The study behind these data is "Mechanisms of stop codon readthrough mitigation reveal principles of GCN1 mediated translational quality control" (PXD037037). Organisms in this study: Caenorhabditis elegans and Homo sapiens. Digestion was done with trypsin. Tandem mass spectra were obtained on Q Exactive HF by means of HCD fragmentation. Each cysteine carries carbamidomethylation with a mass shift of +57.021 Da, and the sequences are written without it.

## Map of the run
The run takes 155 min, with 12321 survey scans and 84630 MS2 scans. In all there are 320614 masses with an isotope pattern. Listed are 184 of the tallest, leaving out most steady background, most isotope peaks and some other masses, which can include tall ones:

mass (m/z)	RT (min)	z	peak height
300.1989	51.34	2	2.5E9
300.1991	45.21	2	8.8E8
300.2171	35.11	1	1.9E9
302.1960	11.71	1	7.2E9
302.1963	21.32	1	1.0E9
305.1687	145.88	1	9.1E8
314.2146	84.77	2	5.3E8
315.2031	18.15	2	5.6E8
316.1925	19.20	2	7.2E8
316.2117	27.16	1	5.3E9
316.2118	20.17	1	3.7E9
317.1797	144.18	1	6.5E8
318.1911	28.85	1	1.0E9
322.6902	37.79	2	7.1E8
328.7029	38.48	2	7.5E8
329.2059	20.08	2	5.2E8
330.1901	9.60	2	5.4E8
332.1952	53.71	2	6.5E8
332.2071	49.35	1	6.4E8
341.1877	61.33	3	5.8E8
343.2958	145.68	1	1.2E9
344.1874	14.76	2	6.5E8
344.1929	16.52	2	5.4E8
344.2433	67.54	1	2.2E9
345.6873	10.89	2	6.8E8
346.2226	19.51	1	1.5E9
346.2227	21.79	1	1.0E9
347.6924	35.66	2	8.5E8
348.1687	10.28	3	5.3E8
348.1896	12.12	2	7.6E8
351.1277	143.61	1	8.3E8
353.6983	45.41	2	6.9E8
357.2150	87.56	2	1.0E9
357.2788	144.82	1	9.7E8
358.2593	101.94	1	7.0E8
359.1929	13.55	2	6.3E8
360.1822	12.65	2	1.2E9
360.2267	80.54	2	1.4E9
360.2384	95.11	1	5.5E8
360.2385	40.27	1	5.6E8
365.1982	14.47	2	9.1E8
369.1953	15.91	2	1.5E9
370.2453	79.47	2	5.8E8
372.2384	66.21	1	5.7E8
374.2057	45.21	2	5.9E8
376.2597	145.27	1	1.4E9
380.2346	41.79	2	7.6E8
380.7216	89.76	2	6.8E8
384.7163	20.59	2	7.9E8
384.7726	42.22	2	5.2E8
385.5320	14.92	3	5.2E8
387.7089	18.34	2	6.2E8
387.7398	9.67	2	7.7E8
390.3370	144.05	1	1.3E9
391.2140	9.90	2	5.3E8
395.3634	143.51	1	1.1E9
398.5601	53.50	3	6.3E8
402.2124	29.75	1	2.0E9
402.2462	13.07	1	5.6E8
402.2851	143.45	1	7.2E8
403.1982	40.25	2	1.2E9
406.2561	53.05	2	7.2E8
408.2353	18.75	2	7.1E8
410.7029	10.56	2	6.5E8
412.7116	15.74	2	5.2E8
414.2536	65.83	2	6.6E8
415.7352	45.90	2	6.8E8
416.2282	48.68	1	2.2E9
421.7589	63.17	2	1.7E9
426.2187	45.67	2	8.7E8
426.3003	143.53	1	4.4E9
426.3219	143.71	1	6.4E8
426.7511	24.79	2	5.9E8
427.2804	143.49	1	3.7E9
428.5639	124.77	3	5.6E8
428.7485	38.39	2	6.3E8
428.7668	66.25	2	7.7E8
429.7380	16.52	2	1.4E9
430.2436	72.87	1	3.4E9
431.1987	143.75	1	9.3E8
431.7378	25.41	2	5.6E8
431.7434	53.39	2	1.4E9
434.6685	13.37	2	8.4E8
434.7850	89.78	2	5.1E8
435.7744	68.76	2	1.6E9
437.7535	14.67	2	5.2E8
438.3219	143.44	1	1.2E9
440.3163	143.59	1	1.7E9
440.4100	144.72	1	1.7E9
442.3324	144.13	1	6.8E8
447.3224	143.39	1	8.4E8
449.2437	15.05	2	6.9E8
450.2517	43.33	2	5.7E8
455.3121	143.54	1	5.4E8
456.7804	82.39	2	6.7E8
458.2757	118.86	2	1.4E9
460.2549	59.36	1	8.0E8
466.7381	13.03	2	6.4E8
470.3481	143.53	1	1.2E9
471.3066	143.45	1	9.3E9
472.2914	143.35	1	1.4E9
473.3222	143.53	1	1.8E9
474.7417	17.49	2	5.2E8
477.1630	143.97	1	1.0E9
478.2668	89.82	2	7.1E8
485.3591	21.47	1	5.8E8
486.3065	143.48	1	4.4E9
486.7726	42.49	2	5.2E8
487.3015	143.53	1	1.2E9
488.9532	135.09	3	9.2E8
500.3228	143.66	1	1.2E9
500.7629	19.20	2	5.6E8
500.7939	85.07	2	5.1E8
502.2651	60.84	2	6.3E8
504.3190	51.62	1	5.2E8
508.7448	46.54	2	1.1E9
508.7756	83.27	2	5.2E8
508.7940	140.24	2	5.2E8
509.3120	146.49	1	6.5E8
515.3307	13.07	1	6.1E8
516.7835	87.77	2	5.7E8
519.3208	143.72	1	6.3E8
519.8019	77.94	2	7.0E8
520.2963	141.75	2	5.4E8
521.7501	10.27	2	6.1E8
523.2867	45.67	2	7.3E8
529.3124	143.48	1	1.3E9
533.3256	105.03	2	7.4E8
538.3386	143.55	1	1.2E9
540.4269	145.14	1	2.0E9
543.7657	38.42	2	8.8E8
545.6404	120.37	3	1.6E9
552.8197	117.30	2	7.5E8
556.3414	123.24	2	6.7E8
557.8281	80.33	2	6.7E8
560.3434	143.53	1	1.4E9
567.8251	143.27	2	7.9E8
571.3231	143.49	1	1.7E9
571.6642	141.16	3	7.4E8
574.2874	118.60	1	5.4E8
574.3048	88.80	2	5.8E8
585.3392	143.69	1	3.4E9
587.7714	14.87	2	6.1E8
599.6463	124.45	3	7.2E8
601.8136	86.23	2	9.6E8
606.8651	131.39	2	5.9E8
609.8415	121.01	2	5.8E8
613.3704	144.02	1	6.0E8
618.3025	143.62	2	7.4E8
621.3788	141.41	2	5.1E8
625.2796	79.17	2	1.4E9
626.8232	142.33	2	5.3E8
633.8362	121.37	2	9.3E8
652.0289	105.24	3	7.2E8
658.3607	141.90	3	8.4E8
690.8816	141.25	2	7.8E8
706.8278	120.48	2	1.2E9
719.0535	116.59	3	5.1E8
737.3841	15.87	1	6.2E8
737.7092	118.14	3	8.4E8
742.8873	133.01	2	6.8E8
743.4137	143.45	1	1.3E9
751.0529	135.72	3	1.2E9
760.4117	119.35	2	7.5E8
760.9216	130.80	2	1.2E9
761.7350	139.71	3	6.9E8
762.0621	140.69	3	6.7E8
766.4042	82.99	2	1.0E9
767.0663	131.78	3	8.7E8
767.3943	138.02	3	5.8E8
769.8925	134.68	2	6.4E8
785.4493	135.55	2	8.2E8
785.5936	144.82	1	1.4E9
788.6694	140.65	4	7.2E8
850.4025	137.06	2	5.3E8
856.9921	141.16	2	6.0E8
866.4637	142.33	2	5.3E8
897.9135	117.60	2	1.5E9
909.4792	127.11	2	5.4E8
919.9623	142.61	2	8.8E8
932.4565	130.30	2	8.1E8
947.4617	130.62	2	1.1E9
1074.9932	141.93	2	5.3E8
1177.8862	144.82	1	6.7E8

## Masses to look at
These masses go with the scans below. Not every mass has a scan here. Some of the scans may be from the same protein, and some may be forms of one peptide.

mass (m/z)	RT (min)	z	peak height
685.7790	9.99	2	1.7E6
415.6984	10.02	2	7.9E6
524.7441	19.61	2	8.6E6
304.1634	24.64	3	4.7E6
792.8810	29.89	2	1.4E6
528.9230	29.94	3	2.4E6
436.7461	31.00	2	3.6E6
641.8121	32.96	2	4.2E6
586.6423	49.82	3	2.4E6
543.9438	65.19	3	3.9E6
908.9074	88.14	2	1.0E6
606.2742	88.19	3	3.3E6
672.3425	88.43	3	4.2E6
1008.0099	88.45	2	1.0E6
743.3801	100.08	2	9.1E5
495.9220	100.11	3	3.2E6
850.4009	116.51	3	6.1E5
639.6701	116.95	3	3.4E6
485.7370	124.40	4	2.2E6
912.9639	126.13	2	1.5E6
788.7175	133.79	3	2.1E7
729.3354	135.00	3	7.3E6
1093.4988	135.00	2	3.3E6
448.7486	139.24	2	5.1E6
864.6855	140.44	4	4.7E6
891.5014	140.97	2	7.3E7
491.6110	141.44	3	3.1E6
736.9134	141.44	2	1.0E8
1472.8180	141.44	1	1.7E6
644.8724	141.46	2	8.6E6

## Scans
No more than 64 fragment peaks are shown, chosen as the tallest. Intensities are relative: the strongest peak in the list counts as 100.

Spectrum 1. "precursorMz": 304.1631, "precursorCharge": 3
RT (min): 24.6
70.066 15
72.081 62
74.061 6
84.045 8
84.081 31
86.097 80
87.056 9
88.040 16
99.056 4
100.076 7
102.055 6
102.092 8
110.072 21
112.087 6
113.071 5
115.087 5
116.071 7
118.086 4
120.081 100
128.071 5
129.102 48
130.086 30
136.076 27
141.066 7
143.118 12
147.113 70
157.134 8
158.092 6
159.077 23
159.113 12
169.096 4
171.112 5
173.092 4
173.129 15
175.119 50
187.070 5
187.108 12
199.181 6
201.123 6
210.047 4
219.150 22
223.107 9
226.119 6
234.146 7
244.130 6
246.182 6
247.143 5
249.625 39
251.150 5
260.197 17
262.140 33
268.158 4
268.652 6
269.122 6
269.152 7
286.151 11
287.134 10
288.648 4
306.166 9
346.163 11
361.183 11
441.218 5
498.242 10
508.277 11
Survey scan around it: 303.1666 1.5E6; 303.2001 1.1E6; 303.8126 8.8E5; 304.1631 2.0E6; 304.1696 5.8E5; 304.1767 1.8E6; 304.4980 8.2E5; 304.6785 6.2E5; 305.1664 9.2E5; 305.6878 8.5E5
Suggested sequence: DAILHGER - 0.70
Fragment matches:
* 84.045 = imm. E-H2O
* 86.097 = imm. L/I
* 88.040 = a1
* 102.055 = imm. E
* 110.072 = imm. H
* 112.087 = imm. R-NH3
* 158.092 = y1-NH3
* 159.077 = a2
* 175.119 = y1
* 187.070 = b2
* 249.625 = y4 2+
* 286.151 = y2-H2O
* 287.134 = y2-NH3
* 306.166 = y5 2+
* 361.183 = y3
* 498.242 = y4

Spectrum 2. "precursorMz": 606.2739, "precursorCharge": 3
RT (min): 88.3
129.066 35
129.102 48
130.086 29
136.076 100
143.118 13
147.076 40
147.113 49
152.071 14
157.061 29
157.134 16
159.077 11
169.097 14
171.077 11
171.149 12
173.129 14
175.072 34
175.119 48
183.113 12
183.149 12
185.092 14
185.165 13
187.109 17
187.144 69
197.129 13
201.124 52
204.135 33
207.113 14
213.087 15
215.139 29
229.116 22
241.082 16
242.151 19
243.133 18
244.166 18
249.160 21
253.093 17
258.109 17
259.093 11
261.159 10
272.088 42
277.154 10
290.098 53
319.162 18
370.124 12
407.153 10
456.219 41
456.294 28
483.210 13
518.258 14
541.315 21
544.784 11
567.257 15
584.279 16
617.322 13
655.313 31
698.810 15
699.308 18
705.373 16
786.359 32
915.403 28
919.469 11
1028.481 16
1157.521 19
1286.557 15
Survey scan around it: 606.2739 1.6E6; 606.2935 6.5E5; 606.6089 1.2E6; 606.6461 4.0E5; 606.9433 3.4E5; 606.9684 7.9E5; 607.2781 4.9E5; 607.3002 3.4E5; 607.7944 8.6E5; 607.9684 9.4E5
Suggested sequence: SSDLQEELEMAQHDGK - 0.99
Fragment matches:
* 129.102 = y1-H2O
* 130.086 = y1-NH3
* 147.076 = a2
* 147.113 = y1
* 157.061 = b2-H2O
* 175.072 = b2
* 187.109 = y2-NH3
* 204.135 = y2
* 272.088 = b3-H2O
* 290.098 = b3
* 319.162 = y3
* 456.219 = y4
* 567.257 = y5-NH3
* 584.279 = y5
* 655.313 = y6
* 698.810 = y12-H2O 2+
* 699.308 = y12-NH3 2+
* 786.359 = y7
* 915.403 = y8
* 1028.481 = y9
* 1157.521 = y10
* 1286.557 = y11

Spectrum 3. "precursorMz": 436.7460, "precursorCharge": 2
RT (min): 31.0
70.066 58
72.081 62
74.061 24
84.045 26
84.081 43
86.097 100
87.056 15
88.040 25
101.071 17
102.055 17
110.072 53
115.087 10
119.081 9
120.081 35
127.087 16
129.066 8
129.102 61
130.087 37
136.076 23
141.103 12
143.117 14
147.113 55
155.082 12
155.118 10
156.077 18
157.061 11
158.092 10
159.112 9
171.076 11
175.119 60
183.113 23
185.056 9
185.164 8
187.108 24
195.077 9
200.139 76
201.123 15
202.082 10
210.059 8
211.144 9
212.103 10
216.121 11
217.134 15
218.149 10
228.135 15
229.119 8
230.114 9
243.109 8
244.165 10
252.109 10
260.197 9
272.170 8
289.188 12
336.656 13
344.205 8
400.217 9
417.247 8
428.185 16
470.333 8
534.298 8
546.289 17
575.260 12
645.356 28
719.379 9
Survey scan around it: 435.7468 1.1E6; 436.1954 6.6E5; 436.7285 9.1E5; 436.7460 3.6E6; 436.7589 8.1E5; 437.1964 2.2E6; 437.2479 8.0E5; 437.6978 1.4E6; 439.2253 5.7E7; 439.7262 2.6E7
Suggested sequence: NLVEQAAK - 0.99
Fragment matches:
* 72.081 = imm. V
* 84.045 = imm. E-H2O
* 84.081 = imm. K-NH3
* 86.097 = imm. L/I
* 87.056 = a1
* 101.071 = imm. Q
* 102.055 = imm. E
* 129.102 = y1-H2O
* 130.087 = y1-NH3
* 147.113 = y1
* 200.139 = a2
* 201.123 = y2-NH3
* 218.149 = y2
* 228.135 = b2
* 289.188 = y3
* 400.217 = y4-NH3
* 417.247 = y4
* 546.289 = y5
* 645.356 = y6

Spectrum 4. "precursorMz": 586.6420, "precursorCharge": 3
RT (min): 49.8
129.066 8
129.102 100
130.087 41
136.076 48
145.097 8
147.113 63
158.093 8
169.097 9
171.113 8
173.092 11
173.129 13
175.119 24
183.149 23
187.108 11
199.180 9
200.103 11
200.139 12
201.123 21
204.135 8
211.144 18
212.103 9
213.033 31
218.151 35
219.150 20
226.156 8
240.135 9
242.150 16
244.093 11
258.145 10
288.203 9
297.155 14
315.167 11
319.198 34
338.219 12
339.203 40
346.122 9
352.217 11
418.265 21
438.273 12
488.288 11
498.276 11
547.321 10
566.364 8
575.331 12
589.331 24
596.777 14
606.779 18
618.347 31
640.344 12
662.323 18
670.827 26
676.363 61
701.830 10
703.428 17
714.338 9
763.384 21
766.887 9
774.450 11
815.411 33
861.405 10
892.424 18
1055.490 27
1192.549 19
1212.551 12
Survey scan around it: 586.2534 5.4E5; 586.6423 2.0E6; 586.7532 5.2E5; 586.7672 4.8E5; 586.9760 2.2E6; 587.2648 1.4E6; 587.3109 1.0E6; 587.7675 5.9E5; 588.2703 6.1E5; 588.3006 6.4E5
Suggested sequence: KPLQVHYETEDVTAK - 0.99
Fragment matches:
* 129.102 = y1-H2O
* 130.087 = y1-NH3
* 136.076 = imm. Y
* 145.097 = internal TA-CO
* 147.113 = y1
* 173.092 = internal TA
* 183.149 = internal PL-CO
* 200.139 = y2-H2O
* 201.123 = y2-NH3
* 211.144 = internal PL
* 218.151 = y2
* 226.156 = b2
* 242.150 = internal LQ
* 258.145 = y5-H2O 2+
* 319.198 = y3
* 339.203 = internal PLQ
* 346.122 = internal TED
* 352.217 = b6 2+
* 418.265 = y4
* 438.273 = internal PLQV
* 498.276 = b8 2+
* 566.364 = b5
* 575.331 = internal PLQVH
* 596.777 = y10 2+
* 670.827 = b11 2+
* 701.830 = y12-NH3 2+
* 703.428 = b6
* 763.384 = y7
* 766.887 = y13 2+
* 815.411 = y14 2+
* 892.424 = y8
* 1055.490 = y9
* 1192.549 = y10

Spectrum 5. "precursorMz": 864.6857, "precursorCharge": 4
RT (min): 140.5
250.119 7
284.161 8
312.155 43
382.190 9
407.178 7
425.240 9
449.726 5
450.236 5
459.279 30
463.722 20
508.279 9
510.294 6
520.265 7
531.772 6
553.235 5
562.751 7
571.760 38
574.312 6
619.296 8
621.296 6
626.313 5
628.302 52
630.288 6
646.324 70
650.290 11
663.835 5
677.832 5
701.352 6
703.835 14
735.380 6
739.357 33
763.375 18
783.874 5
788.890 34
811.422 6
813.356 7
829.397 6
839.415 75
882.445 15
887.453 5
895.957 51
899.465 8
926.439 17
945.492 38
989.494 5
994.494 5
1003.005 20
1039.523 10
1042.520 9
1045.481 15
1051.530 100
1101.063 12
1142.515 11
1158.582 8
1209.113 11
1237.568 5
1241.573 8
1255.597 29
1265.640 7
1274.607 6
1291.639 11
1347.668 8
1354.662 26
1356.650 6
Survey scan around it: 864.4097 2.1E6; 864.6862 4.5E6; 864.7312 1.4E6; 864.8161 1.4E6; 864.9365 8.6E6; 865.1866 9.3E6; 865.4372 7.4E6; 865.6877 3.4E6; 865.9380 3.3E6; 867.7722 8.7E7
Suggested sequence: LPTENAHYLTDVPDVLTVADTQYPVEDQRR - 0.98
Fragment matches:
* 312.155 = internal DVP
* 382.190 = b7 2+
* 425.240 = internal PDVL
* 450.236 = y7 2+
* 459.279 = y3
* 463.722 = b8 2+
* 520.265 = b9 2+
* 531.772 = y8 2+
* 574.312 = y4
* 619.296 = b11-H2O 2+
* 626.313 = b6
* 628.302 = b11 2+
* 646.324 = y10 2+
* 650.290 = internal PTENAH
* 677.832 = b12 2+
* 701.352 = y18 3+
* 703.835 = y11 2+
* 735.380 = a7
* 739.357 = y12 2+
* 763.375 = b7
* 783.874 = b14 2+
* 788.890 = y13 2+
* 839.415 = y14 2+
* 882.445 = y7-NH3
* 895.957 = y15 2+
* 899.465 = y7
* 926.439 = b8
* 945.492 = y16 2+
* 994.494 = y17-NH3 2+
* 1003.005 = y17 2+
* 1039.523 = b9
* 1042.520 = y18-H2O 2+
* 1051.530 = y18 2+
* 1101.063 = y19 2+
* 1158.582 = y20 2+
* 1209.113 = y21 2+
* 1255.597 = b11
* 1265.640 = y22 2+
* 1274.607 = y10-NH3
* 1291.639 = y10
* 1354.662 = b12

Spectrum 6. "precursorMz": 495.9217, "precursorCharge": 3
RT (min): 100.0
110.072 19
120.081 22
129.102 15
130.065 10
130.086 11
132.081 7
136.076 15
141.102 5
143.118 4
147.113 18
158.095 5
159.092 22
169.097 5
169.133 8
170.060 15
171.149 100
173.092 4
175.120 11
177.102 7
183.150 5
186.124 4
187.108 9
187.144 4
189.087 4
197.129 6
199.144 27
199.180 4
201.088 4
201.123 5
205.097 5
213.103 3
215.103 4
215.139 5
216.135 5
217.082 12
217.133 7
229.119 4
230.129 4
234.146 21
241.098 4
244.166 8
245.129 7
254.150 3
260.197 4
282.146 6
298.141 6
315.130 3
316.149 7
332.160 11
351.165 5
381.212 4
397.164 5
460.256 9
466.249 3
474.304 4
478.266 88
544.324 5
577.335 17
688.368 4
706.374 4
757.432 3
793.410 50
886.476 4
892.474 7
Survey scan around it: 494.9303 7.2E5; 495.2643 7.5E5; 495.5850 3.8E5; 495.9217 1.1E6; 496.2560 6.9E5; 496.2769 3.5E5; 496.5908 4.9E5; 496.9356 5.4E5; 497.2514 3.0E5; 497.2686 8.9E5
Suggested sequence: WAENVENVHFLK - 0.90
Fragment matches:
* 110.072 = imm. H
* 120.081 = imm. F
* 129.102 = y1-H2O
* 130.086 = y1-NH3
* 147.113 = y1
* 159.092 = imm. W
* 230.129 = a2
* 260.197 = y2
* 544.324 = y4
* 757.432 = y6
* 886.476 = y7

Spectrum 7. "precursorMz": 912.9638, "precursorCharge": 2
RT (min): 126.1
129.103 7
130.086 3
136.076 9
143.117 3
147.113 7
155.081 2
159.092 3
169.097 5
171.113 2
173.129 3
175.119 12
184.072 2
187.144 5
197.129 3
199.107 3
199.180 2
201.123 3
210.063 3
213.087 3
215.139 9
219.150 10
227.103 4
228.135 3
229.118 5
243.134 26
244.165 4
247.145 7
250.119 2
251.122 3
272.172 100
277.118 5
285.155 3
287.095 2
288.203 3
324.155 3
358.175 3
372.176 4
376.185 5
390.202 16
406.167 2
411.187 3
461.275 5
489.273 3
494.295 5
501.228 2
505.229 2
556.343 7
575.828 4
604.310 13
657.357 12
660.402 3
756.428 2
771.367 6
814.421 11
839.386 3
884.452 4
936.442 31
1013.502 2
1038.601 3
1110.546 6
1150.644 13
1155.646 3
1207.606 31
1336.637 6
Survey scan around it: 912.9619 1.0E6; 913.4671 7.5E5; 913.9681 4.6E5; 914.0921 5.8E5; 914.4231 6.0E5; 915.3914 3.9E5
Suggested sequence: LEFVEPPELGAGAQDPR - 0.99
Fragment matches:
* 143.117 = internal LG-CO
* 171.113 = internal LG
* 175.119 = y1
* 199.107 = internal EP-CO
* 201.123 = internal VE-CO
* 213.087 = internal DP
* 215.139 = a2
* 219.150 = internal FV-CO
* 227.103 = internal EP
* 229.118 = internal VE
* 243.134 = b2
* 247.145 = internal FV
* 272.172 = y2
* 277.118 = internal EF
* 324.155 = internal EPP
* 358.175 = internal EFV-H2O
* 376.185 = internal EFV
* 390.202 = b3
* 461.275 = a4
* 489.273 = b4
* 505.229 = internal EFVE
* 604.310 = y12 2+
* 771.367 = y8
* 884.452 = y9
* 1013.502 = y10
* 1110.546 = y11
* 1207.606 = y12
* 1336.637 = y13

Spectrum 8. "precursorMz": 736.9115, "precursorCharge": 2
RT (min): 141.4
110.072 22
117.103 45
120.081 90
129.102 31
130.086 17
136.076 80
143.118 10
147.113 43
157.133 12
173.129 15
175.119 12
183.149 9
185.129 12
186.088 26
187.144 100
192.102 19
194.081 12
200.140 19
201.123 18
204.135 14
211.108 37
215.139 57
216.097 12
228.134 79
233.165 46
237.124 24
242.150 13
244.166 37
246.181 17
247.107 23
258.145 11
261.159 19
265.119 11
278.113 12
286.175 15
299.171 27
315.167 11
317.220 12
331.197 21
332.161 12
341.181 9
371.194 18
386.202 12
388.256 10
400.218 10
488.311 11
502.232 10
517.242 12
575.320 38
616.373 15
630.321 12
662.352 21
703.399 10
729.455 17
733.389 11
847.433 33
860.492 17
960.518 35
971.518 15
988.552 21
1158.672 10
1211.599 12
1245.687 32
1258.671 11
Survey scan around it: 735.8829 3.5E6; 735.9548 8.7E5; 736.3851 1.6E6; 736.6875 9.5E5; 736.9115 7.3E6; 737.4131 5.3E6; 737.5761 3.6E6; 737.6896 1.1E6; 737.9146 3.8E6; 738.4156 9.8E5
Suggested sequence: TLANLLNASPFSPK - 0.99
Fragment matches:
* 120.081 = imm. F
* 129.102 = y1-H2O
* 130.086 = y1-NH3
* 147.113 = y1
* 187.144 = a2
* 215.139 = b2
* 244.166 = y2
* 286.175 = b3
* 299.171 = internal LAN
* 331.197 = y3
* 332.161 = internal SPF
* 386.202 = internal LNAS
* 400.218 = b4
* 575.320 = y5
* 662.352 = y6
* 733.389 = y7
* 847.433 = y8
* 960.518 = y9
* 1258.671 = y12

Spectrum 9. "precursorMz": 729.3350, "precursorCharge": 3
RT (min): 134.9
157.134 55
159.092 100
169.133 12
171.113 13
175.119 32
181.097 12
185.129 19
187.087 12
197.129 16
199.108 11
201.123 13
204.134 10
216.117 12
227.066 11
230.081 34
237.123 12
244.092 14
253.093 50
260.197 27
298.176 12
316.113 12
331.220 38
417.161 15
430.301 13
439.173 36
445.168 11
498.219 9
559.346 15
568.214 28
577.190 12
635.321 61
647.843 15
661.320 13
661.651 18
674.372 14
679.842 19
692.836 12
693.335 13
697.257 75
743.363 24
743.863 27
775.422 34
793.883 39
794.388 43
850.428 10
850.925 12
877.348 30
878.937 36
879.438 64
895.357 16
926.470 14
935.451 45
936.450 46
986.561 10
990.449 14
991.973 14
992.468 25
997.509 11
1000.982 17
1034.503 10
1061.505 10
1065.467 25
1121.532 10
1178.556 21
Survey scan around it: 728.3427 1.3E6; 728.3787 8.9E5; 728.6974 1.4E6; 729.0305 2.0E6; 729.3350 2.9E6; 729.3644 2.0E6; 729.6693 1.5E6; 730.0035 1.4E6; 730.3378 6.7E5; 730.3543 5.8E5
Suggested sequence: DHWEEPTLGWCTDEAVLK - 0.99
Fragment matches:
* 159.092 = imm. W
* 253.093 = b2
* 260.197 = y2
* 316.113 = internal DEA
* 417.161 = internal TDEA
* 430.301 = y4
* 439.173 = b3
* 445.168 = internal WEE
* 559.346 = y5
* 568.214 = b4
* 674.372 = y6
* 697.257 = b5
* 775.422 = y7
* 877.348 = b7-H2O
* 895.357 = b7
* 935.451 = y8
* 936.450 = y8 isotope
* 1065.467 = b9
* 1121.532 = y9
* 1178.556 = y10

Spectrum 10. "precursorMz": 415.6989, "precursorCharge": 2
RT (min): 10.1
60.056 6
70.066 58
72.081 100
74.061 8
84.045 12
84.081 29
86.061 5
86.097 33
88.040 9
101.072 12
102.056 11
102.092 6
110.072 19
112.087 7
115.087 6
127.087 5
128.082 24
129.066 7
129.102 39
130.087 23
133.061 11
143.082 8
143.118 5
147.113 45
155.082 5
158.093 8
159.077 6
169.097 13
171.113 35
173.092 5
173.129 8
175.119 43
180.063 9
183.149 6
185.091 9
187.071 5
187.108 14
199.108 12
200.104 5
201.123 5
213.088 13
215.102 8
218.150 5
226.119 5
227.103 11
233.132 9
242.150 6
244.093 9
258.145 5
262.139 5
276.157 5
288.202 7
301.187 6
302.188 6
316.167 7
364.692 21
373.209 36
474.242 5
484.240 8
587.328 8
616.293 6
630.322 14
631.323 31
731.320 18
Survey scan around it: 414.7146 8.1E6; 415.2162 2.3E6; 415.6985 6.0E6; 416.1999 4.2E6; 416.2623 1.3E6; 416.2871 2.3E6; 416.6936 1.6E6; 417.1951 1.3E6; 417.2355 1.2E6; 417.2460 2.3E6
Suggested sequence: VDDQPEK - 0.99
Fragment matches:
* 70.066 = imm. P
* 72.081 = imm. V
* 84.045 = imm. E-H2O
* 84.081 = imm. K-NH3
* 88.040 = imm. D
* 101.072 = imm. Q
* 102.056 = imm. E
* 129.102 = y1-H2O
* 130.087 = y1-NH3
* 147.113 = y1
* 187.108 = a2
* 215.102 = b2
* 258.145 = y2-H2O
* 276.157 = y2
* 373.209 = y3
* 484.240 = y4-NH3
* 616.293 = y5
* 731.320 = y6

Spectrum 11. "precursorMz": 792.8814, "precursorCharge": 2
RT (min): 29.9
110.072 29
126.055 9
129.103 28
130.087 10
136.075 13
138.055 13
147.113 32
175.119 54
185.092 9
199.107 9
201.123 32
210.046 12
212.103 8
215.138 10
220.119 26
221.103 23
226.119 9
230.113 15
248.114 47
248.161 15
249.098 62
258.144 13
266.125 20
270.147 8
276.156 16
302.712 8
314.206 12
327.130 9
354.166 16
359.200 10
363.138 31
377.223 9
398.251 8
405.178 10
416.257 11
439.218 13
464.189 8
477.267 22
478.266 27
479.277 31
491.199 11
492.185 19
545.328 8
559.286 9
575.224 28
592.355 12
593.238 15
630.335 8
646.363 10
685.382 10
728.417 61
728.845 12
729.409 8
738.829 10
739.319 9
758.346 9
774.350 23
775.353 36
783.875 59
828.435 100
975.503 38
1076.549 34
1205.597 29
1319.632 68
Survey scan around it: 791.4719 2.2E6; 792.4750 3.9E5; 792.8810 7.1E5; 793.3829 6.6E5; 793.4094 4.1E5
Suggested sequence: QHNETFPTAQQQR - 0.99
Fragment matches:
* 110.072 = imm. H
* 175.119 = y1
* 199.107 = internal PT
* 248.114 = b2-H2O
* 249.098 = b2-NH3
* 266.125 = b2
* 270.147 = internal PTA
* 363.138 = b3-NH3
* 491.199 = b4-H2O
* 492.185 = b4-NH3
* 559.286 = y4
* 593.238 = b5-NH3
* 630.335 = y5
* 728.845 = y12 2+
* 739.319 = b6-H2O
* 783.875 = p-H2O 2+
* 828.435 = y7
* 975.503 = y8
* 1076.549 = y9
* 1205.597 = y10
* 1319.632 = y11

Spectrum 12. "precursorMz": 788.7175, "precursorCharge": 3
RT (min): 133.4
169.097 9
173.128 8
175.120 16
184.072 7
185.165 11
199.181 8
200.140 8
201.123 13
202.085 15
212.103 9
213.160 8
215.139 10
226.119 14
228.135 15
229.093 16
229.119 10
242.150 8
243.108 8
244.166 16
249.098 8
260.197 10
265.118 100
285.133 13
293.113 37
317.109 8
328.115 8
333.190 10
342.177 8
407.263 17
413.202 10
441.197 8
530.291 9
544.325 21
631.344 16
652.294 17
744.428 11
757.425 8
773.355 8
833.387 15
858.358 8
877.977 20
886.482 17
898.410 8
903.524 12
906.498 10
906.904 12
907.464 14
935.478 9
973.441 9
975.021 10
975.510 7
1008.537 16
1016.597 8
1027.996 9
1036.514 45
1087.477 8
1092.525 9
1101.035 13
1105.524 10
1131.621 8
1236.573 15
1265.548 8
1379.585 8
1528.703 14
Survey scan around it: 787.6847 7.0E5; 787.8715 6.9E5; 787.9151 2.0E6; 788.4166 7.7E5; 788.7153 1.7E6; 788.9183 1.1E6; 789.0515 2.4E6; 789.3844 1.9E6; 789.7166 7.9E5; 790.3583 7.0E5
Relative to scan 6, the neutral mass is about 878.39 Da heavier. The peaks in common include scan 6's y2, y4, y6 and y7.
Suggested sequence: YESDDLRWAENVENVHFLK - 0.99
Fragment matches:
* 260.197 = y2
* 265.118 = a2
* 293.113 = b2
* 407.263 = y3
* 544.325 = y4
* 757.425 = y6
* 877.977 = y14 2+
* 886.482 = y7
* 935.478 = y15 2+
* 1027.996 = y17-NH3 2+
* 1036.514 = y17 2+
* 1092.525 = y18-NH3 2+
* 1101.035 = y18 2+
* 1265.548 = b10
* 1379.585 = b11

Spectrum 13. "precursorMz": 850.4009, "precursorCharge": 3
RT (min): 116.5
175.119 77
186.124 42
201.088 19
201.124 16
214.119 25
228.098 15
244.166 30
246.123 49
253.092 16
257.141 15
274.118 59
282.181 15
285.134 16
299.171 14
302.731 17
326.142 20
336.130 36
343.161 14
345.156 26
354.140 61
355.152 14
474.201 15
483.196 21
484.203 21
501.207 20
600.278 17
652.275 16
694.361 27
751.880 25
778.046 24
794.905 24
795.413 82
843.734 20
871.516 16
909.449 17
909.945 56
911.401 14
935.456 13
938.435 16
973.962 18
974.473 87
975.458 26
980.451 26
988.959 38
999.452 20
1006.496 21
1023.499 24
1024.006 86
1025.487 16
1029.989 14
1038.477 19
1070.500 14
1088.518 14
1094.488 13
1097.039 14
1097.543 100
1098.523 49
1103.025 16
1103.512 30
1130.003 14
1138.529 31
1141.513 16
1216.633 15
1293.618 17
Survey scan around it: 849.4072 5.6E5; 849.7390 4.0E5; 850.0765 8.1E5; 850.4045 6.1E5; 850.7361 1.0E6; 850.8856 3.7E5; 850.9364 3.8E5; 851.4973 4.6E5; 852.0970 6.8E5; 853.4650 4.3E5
Suggested sequence: SWAEVTEEDDELASRLEEERR - 0.90
Fragment matches:
* 175.119 = y1
* 246.123 = a2
* 274.118 = b2
* 345.156 = b3
* 474.201 = b4
* 694.361 = y11 2+
* 751.880 = y12 2+
* 938.435 = y15 2+
* 980.451 = y16-NH3 2+
* 988.959 = y16 2+
* 1029.989 = y17-NH3 2+
* 1038.477 = y17 2+
* 1094.488 = y18-NH3 2+
* 1103.025 = y18 2+
* 1130.003 = y19-NH3 2+
* 1138.529 = y19 2+

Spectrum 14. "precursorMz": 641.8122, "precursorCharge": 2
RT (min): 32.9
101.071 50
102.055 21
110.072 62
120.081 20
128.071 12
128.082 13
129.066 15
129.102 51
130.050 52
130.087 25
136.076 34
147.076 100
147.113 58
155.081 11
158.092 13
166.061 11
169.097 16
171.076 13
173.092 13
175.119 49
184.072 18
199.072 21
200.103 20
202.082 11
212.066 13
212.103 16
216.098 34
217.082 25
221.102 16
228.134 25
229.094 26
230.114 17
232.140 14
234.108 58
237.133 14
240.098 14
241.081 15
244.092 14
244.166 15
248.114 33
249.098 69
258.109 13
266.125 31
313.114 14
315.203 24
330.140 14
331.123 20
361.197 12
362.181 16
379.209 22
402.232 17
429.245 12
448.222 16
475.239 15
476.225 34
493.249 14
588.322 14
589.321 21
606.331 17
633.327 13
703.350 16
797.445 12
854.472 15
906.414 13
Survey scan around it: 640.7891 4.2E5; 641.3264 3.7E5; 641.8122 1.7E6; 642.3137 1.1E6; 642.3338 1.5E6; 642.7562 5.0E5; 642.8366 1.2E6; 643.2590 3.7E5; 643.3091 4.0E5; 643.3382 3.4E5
Suggested sequence: QHLNLNTNNSQ - 0.99
Fragment matches:
* 101.071 = a1
* 110.072 = imm. H
* 129.066 = y1-H2O
* 130.050 = y1-NH3
* 147.076 = y1
* 184.072 = internal NS-H2O
* 202.082 = internal NS
* 216.098 = y2-H2O
* 217.082 = y2-NH3
* 228.134 = internal LN
* 229.094 = internal NN
* 234.108 = y2
* 248.114 = b2-H2O
* 249.098 = b2-NH3
* 266.125 = b2
* 330.140 = y3-H2O
* 331.123 = y3-NH3
* 361.197 = b3-H2O
* 362.181 = b3-NH3
* 379.209 = b3
* 475.239 = b4-H2O
* 476.225 = b4-NH3
* 493.249 = b4
* 588.322 = b5-H2O
* 606.331 = b5
* 703.350 = b6-NH3

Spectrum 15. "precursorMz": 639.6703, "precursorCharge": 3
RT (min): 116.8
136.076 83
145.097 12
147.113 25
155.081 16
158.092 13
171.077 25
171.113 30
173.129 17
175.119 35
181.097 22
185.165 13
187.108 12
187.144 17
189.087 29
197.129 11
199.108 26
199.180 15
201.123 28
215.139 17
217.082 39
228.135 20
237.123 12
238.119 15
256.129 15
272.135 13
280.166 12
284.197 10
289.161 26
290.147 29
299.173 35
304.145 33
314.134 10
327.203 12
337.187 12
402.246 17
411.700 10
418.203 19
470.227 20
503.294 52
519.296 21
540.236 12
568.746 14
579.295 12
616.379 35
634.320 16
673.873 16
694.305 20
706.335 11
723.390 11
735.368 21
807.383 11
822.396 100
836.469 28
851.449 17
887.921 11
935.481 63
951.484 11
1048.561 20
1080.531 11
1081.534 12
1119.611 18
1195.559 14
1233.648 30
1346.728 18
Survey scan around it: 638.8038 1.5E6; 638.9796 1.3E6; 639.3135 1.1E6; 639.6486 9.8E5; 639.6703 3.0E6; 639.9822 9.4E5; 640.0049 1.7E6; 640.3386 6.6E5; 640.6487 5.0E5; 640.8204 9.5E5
Suggested sequence: TDGPTVINALISTDSERK - 0.99
Fragment matches:
* 147.113 = y1
* 189.087 = a2
* 217.082 = b2
* 238.119 = internal GPT-H2O
* 256.129 = internal GPT
* 299.173 = internal INA
* 327.203 = internal VIN
* 411.700 = y7 2+
* 519.296 = y4
* 634.320 = y5
* 673.873 = y12 2+
* 723.390 = y13 2+
* 735.368 = y6
* 822.396 = y7
* 935.481 = y8
* 1048.561 = y9
* 1119.611 = y10
* 1233.648 = y11
* 1346.728 = y12

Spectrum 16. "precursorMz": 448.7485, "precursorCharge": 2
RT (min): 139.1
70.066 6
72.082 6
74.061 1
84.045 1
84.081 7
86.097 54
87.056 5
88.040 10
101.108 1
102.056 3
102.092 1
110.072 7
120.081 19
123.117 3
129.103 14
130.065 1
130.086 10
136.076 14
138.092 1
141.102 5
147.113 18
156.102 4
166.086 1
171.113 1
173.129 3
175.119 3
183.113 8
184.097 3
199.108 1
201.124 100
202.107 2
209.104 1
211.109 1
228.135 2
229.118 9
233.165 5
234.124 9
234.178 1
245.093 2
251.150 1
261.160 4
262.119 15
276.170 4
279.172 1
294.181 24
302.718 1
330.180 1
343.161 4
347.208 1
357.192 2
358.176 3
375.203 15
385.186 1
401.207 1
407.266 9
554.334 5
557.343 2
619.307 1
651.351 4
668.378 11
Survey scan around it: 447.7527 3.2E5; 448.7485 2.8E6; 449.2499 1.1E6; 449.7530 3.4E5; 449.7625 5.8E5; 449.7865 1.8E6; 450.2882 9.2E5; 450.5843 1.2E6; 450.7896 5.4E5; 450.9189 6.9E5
Suggested sequence: DLNFLFK - 0.98
Fragment matches:
* 84.081 = imm. K-NH3
* 86.097 = imm. L/I
* 87.056 = imm. N
* 88.040 = a1
* 101.108 = imm. K
* 120.081 = imm. F
* 129.103 = y1-H2O
* 130.086 = y1-NH3
* 147.113 = y1
* 201.124 = a2
* 211.109 = b2-H2O
* 228.135 = internal LN
* 229.118 = b2
* 233.165 = internal FL-CO
* 234.124 = internal NF-CO
* 261.160 = internal FL
* 262.119 = internal NF
* 276.170 = y2-H2O
* 294.181 = y2
* 343.161 = b3
* 375.203 = internal LNF
* 407.266 = y3
* 554.334 = y4
* 651.351 = y5-NH3
* 668.378 = y5

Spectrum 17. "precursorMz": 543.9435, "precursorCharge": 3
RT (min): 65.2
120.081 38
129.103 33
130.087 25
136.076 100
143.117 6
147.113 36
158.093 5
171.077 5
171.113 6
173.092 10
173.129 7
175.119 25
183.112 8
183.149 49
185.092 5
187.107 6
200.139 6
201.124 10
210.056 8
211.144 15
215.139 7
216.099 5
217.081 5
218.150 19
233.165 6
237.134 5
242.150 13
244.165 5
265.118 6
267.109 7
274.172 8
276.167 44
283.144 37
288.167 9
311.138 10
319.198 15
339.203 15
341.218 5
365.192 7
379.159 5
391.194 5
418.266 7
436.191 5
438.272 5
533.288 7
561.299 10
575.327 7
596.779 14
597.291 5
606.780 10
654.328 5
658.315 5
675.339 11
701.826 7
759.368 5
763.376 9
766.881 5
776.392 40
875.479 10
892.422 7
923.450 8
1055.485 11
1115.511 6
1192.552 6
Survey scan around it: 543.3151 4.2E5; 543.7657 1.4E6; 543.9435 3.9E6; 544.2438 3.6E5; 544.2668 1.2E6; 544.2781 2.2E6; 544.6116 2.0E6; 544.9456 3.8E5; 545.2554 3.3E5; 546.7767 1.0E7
Relative to scan 4, the neutral mass is about 128.10 Da lighter. The peaks in common include scan 4's y3, y4, y7, y8, y9, y10, y10 2+ and y13 2+. Moved by the same mass, divided by the ion's charge: that scan's b5 to 438.272 (b4 here), b6 to 575.327 (b5 here), b6 2+ to 288.167 (b5 2+ here), b11 2+ to 606.780 (b10 2+ here).
Suggested sequence: PLQVHYETEDVTAK - 0.99
Fragment matches:
* 129.103 = y1-H2O
* 130.087 = y1-NH3
* 136.076 = imm. Y
* 147.113 = y1
* 173.092 = internal TA
* 183.149 = a2
* 200.139 = y2-H2O
* 201.124 = y2-NH3
* 211.144 = b2
* 218.150 = y2
* 237.134 = internal VH
* 242.150 = internal LQ
* 288.167 = b5 2+
* 319.198 = y3
* 339.203 = b3
* 341.218 = internal LQV
* 365.192 = internal QVH
* 418.266 = y4
* 438.272 = b4
* 533.288 = y5
* 575.327 = b5
* 596.779 = y10 2+
* 606.780 = b10 2+
* 701.826 = y12-NH3 2+
* 763.376 = y7
* 766.881 = y13 2+
* 892.422 = y8
* 1055.485 = y9
* 1192.552 = y10

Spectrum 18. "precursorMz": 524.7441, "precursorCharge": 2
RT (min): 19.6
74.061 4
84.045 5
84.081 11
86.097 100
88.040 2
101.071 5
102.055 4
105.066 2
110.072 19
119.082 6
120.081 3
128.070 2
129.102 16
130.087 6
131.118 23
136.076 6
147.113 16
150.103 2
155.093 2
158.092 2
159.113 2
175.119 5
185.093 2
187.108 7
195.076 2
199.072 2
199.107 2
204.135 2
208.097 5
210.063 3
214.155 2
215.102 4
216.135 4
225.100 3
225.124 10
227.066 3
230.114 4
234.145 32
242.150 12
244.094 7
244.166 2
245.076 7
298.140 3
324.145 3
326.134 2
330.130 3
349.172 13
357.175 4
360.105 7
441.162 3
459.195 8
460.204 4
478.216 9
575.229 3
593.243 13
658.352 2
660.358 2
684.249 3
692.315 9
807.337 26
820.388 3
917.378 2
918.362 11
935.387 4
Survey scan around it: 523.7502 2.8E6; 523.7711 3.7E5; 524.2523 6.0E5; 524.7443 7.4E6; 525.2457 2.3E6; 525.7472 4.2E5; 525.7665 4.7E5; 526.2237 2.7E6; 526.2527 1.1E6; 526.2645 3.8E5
Suggested sequence: IQDVDEDSK - 0.99
Fragment matches:
* 84.045 = imm. E-H2O
* 84.081 = imm. K-NH3
* 86.097 = imm. L/I
* 88.040 = imm. D
* 101.071 = imm. Q
* 102.055 = imm. E
* 129.102 = y1-H2O
* 130.087 = y1-NH3
* 147.113 = y1
* 187.108 = internal DV-CO
* 214.155 = a2
* 215.102 = internal DV
* 216.135 = y2-H2O
* 225.124 = b2-NH3
* 227.066 = internal DE-H2O
* 234.145 = y2
* 242.150 = b2
* 244.094 = internal QD
* 245.076 = internal DE
* 330.130 = internal DVD
* 349.172 = y3
* 357.175 = b3
* 360.105 = internal DED
* 459.195 = y8-H2O 2+
* 460.204 = y4-H2O
* 478.216 = y4
* 575.229 = y5-H2O
* 593.243 = y5
* 692.315 = y6
* 807.337 = y7
* 917.378 = y8-H2O
* 918.362 = y8-NH3
* 935.387 = y8

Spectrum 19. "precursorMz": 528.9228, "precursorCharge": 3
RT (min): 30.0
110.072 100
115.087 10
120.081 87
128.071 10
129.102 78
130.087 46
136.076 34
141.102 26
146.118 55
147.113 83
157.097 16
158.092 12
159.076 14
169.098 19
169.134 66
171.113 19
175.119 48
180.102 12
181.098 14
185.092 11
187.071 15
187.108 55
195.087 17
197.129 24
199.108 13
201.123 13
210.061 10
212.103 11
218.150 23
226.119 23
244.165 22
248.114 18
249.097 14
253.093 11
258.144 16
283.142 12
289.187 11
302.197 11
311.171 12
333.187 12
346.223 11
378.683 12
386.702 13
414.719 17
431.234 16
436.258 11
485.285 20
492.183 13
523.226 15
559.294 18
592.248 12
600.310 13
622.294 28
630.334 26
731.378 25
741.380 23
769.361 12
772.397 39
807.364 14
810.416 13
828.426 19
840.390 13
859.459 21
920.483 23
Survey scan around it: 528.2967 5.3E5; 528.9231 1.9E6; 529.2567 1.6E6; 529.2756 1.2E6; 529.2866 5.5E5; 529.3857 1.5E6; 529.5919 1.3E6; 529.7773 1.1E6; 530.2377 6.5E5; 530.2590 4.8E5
Same neutral mass as scan 11, at another charge and at about the same time. The peaks in common include that scan's y1, y4, y5 and y7.
Suggested sequence: QHNETFPTAQQQR - 0.99
Fragment matches:
* 110.072 = imm. H
* 120.081 = imm. F
* 158.092 = y1-NH3
* 175.119 = y1
* 248.114 = b2-H2O
* 249.097 = b2-NH3
* 414.719 = y7 2+
* 431.234 = y3
* 492.183 = b4-NH3
* 559.294 = y4
* 592.248 = b5-H2O
* 630.334 = y5
* 731.378 = y6
* 810.416 = y7-H2O
* 828.426 = y7

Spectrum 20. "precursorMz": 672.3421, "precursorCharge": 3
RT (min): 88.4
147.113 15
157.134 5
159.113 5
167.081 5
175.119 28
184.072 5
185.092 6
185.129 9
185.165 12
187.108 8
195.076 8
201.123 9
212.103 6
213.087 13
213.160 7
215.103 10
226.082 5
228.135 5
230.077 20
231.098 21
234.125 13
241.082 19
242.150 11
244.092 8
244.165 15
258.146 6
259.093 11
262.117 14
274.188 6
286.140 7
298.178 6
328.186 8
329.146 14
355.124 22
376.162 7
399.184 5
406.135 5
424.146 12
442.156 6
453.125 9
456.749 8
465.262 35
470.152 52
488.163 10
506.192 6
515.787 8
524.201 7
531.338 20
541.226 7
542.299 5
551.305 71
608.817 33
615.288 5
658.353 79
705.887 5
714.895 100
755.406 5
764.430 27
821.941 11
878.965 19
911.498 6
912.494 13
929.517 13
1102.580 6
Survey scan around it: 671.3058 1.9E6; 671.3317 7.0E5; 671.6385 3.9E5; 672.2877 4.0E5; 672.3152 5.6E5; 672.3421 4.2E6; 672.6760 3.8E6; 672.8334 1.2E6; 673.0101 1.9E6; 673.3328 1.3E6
Suggested sequence: EENDVIVDATPSVDTVRR - 0.99
Fragment matches:
* 159.113 = internal SV-CO
* 167.081 = internal PS-H2O
* 175.119 = y1
* 185.092 = internal PS
* 185.165 = internal VI-CO
* 187.108 = internal SV
* 201.123 = internal TV
* 213.160 = internal VI
* 215.103 = internal DV
* 226.082 = internal EN-H2O
* 230.077 = internal ND
* 231.098 = a2
* 241.082 = b2-H2O
* 244.092 = internal EN
* 259.093 = b2
* 286.140 = internal VDA
* 328.186 = internal DVI
* 329.146 = internal NDV
* 355.124 = b3-H2O
* 456.749 = y8-NH3 2+
* 465.262 = y8 2+
* 470.152 = b4-H2O
* 488.163 = b4
* 515.787 = y9 2+
* 531.338 = y4
* 542.299 = y10-H2O 2+
* 551.305 = y10 2+
* 608.817 = y11 2+
* 658.353 = y12 2+
* 705.887 = y13-H2O 2+
* 714.895 = y13 2+
* 764.430 = y14 2+
* 821.941 = y15 2+
* 878.965 = y16 2+
* 912.494 = y8-NH3
* 929.517 = y8

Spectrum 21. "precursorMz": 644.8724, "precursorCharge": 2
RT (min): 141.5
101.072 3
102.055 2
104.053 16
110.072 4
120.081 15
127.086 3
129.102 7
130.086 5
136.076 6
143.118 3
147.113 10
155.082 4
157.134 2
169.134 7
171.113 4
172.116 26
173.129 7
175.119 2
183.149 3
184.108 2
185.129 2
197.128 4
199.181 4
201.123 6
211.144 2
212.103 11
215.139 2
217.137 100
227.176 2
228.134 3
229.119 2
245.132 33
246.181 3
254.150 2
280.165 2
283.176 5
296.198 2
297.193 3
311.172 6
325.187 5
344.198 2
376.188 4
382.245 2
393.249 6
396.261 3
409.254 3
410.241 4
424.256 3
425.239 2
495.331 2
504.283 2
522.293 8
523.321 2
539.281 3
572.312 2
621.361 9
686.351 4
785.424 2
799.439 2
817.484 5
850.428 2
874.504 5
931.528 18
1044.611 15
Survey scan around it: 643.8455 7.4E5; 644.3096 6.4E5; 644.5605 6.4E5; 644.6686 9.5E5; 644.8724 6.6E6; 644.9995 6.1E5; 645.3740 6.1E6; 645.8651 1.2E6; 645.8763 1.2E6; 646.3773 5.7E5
Suggested sequence: MILGGPVVEFVK - 0.99
Fragment matches:
* 102.055 = imm. E
* 104.053 = imm. M
* 120.081 = imm. F
* 127.086 = internal GP-CO
* 129.102 = y1-H2O
* 130.086 = y1-NH3
* 143.118 = internal LG-CO
* 147.113 = y1
* 155.082 = internal GP
* 169.134 = internal PV-CO
* 171.113 = internal LG
* 197.128 = internal PV
* 199.181 = internal IL-CO
* 201.123 = internal VE-CO
* 212.103 = internal GGP
* 217.137 = a2
* 227.176 = internal IL
* 228.134 = internal LGG
* 229.119 = internal VE
* 245.132 = b2
* 246.181 = y2
* 254.150 = internal GPV
* 296.198 = internal PVV
* 311.172 = internal GGPV
* 325.187 = internal LGGP
* 376.188 = internal VEF
* 393.249 = y3
* 425.239 = internal PVVE
* 504.283 = y4-H2O
* 522.293 = y4
* 572.312 = internal PVVEF
* 621.361 = y5
* 817.484 = y7
* 874.504 = y8
* 931.528 = y9
* 1044.611 = y10

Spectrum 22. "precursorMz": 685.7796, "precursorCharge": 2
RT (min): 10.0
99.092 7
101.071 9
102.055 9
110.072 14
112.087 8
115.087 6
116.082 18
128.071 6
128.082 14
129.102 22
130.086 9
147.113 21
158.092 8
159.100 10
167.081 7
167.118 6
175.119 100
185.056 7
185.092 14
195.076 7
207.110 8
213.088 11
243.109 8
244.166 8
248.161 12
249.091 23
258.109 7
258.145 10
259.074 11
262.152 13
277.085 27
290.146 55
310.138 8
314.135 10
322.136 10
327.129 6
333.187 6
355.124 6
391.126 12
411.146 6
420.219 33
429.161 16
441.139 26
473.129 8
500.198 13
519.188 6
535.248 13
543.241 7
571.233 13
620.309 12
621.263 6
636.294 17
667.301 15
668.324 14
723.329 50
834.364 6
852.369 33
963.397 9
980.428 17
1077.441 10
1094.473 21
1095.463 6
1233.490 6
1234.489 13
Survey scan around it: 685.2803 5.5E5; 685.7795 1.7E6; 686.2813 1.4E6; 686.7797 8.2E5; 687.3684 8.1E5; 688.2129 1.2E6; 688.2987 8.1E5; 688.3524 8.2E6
Suggested sequence: M[Oxidation]ENQESTDSASR - 0.99
Fragment matches:
* 101.071 = imm. Q
* 102.055 = imm. E
* 112.087 = imm. R-NH3
* 158.092 = y1-NH3
* 175.119 = y1
* 213.088 = b2-CH4SO
* 243.109 = internal NQ
* 249.091 = a2
* 258.109 = internal QE
* 259.074 = b2-H2O
* 262.152 = y2
* 277.085 = b2
* 310.138 = y6-NH3 2+
* 327.129 = b3-CH4SO
* 333.187 = y3
* 391.126 = b3
* 420.219 = y4
* 519.188 = b4
* 535.248 = y5
* 636.294 = y6
* 723.329 = y7
* 834.364 = y8-H2O
* 852.369 = y8
* 963.397 = y9-NH3
* 980.428 = y9
* 1077.441 = y10-NH3
* 1094.473 = y10

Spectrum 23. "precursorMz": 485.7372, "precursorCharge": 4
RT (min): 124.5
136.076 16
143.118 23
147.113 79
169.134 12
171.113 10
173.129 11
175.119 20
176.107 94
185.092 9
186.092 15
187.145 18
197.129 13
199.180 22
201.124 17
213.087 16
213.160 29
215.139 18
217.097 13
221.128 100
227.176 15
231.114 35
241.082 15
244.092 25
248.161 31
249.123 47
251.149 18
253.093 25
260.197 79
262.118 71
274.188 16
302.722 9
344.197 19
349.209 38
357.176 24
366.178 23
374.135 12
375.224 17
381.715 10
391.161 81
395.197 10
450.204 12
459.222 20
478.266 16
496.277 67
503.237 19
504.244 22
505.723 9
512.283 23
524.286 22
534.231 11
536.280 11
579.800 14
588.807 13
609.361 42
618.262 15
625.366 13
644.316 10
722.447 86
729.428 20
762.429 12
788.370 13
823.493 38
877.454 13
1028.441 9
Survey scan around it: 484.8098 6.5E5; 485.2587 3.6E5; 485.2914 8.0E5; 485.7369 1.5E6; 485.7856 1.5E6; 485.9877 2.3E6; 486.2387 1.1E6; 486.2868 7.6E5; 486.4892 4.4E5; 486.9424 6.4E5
Suggested sequence: FNELMEEGIDHLHDLK - 0.99
Fragment matches:
* 147.113 = y1
* 260.197 = y2
* 262.118 = b2
* 357.176 = internal NEL
* 366.178 = internal IDH
* 374.135 = b3-NH3
* 375.224 = y3
* 381.715 = y6 2+
* 391.161 = b3
* 503.237 = internal DHLH
* 504.244 = b4
* 512.283 = y4
* 524.286 = y9 2+
* 579.800 = y10-H2O 2+
* 588.807 = y10 2+
* 618.262 = b5-NH3
* 625.366 = y5
* 644.316 = y11-H2O 2+
* 762.429 = y6
* 877.454 = y7
Likely interfering peptide: FTLIFTTK (2+), giving y2 248.161, b2 249.123, y3 349.209, y4 496.277, y5 609.361, y6 722.447, y7 823.493

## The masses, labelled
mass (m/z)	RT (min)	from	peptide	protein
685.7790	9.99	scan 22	M[Oxidation]ENQESTDSASR	ncx-3
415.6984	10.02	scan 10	VDDQPEK	ncx-3
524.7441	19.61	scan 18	IQDVDEDSK	ncx-3
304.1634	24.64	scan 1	DAILHGER (uncertain)	mrpl-37, if the peptide is right
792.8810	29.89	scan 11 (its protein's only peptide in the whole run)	QHNETFPTAQQQR	vamp-7 (rests on one peptide)
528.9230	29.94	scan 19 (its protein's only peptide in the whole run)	QHNETFPTAQQQR	vamp-7 (rests on one peptide)
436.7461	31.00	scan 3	NLVEQAAK	mrpl-37
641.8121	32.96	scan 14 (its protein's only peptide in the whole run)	QHLNLNTNNSQ	B0416.7 (rests on one peptide)
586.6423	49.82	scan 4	KPLQVHYETEDVTAK	ncx-3
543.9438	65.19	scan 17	PLQVHYETEDVTAK	ncx-3
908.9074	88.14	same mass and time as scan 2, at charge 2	SSDLQEELEMAQHDGK	ncx-3
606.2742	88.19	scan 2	SSDLQEELEMAQHDGK	ncx-3
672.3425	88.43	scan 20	EENDVIVDATPSVDTVRR	ncx-3
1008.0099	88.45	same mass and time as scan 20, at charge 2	EENDVIVDATPSVDTVRR	ncx-3
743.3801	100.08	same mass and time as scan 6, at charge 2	WAENVENVHFLK	ugt-31
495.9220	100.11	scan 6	WAENVENVHFLK	ugt-31
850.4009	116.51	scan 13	SWAEVTEEDDELASRLEEERR	cdl-1
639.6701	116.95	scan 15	TDGPTVINALISTDSERK	hacl-1
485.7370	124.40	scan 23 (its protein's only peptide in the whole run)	FNELMEEGIDHLHDLK	Hyccin (Q6A586) (rests on one peptide)
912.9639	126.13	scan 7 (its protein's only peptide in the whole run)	LEFVEPPELGAGAQDPR	PKD_channel domain-containing protein (Q9XVZ7) (rests on one peptide)
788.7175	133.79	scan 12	YESDDLRWAENVENVHFLK	ugt-31
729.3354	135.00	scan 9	DHWEEPTLGWCTDEAVLK	cdl-1
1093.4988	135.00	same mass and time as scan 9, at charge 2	DHWEEPTLGWCTDEAVLK	cdl-1
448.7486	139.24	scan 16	DLNFLFK	ncx-3
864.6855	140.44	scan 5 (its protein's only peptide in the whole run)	LPTENAHYLTDVPDVLTVADTQYPVEDQRR	mff-2 (rests on one peptide)
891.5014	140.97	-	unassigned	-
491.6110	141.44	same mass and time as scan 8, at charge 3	TLANLLNASPFSPK	ugt-31
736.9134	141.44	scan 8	TLANLLNASPFSPK	ugt-31
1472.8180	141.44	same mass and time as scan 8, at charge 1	TLANLLNASPFSPK	ugt-31
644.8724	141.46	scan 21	MILGGPVVEFVK	ncx-3

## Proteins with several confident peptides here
- Scans 2, 4, 10, 16, 17, 18, 20, 21 and 22: 9 peptides of Calx-beta domain-containing protein (ncx-3, G5ECW0). These scans cover residues 219-241, 258-275, 334-345, 394-400, 437-445, 464-475 and 500-514 of its 830 residues.
- Scans 6, 8 and 12: 3 peptides of glucuronosyltransferase (ugt-31, Q86S61). These scans cover residues 337-355 and 445-458 of its 521 residues.
- Scans 9 and 13: 2 peptides of Histone RNA hairpin-binding protein (cdl-1, Q09599). These scans cover residues 46-66 and 196-213 of its 367 residues.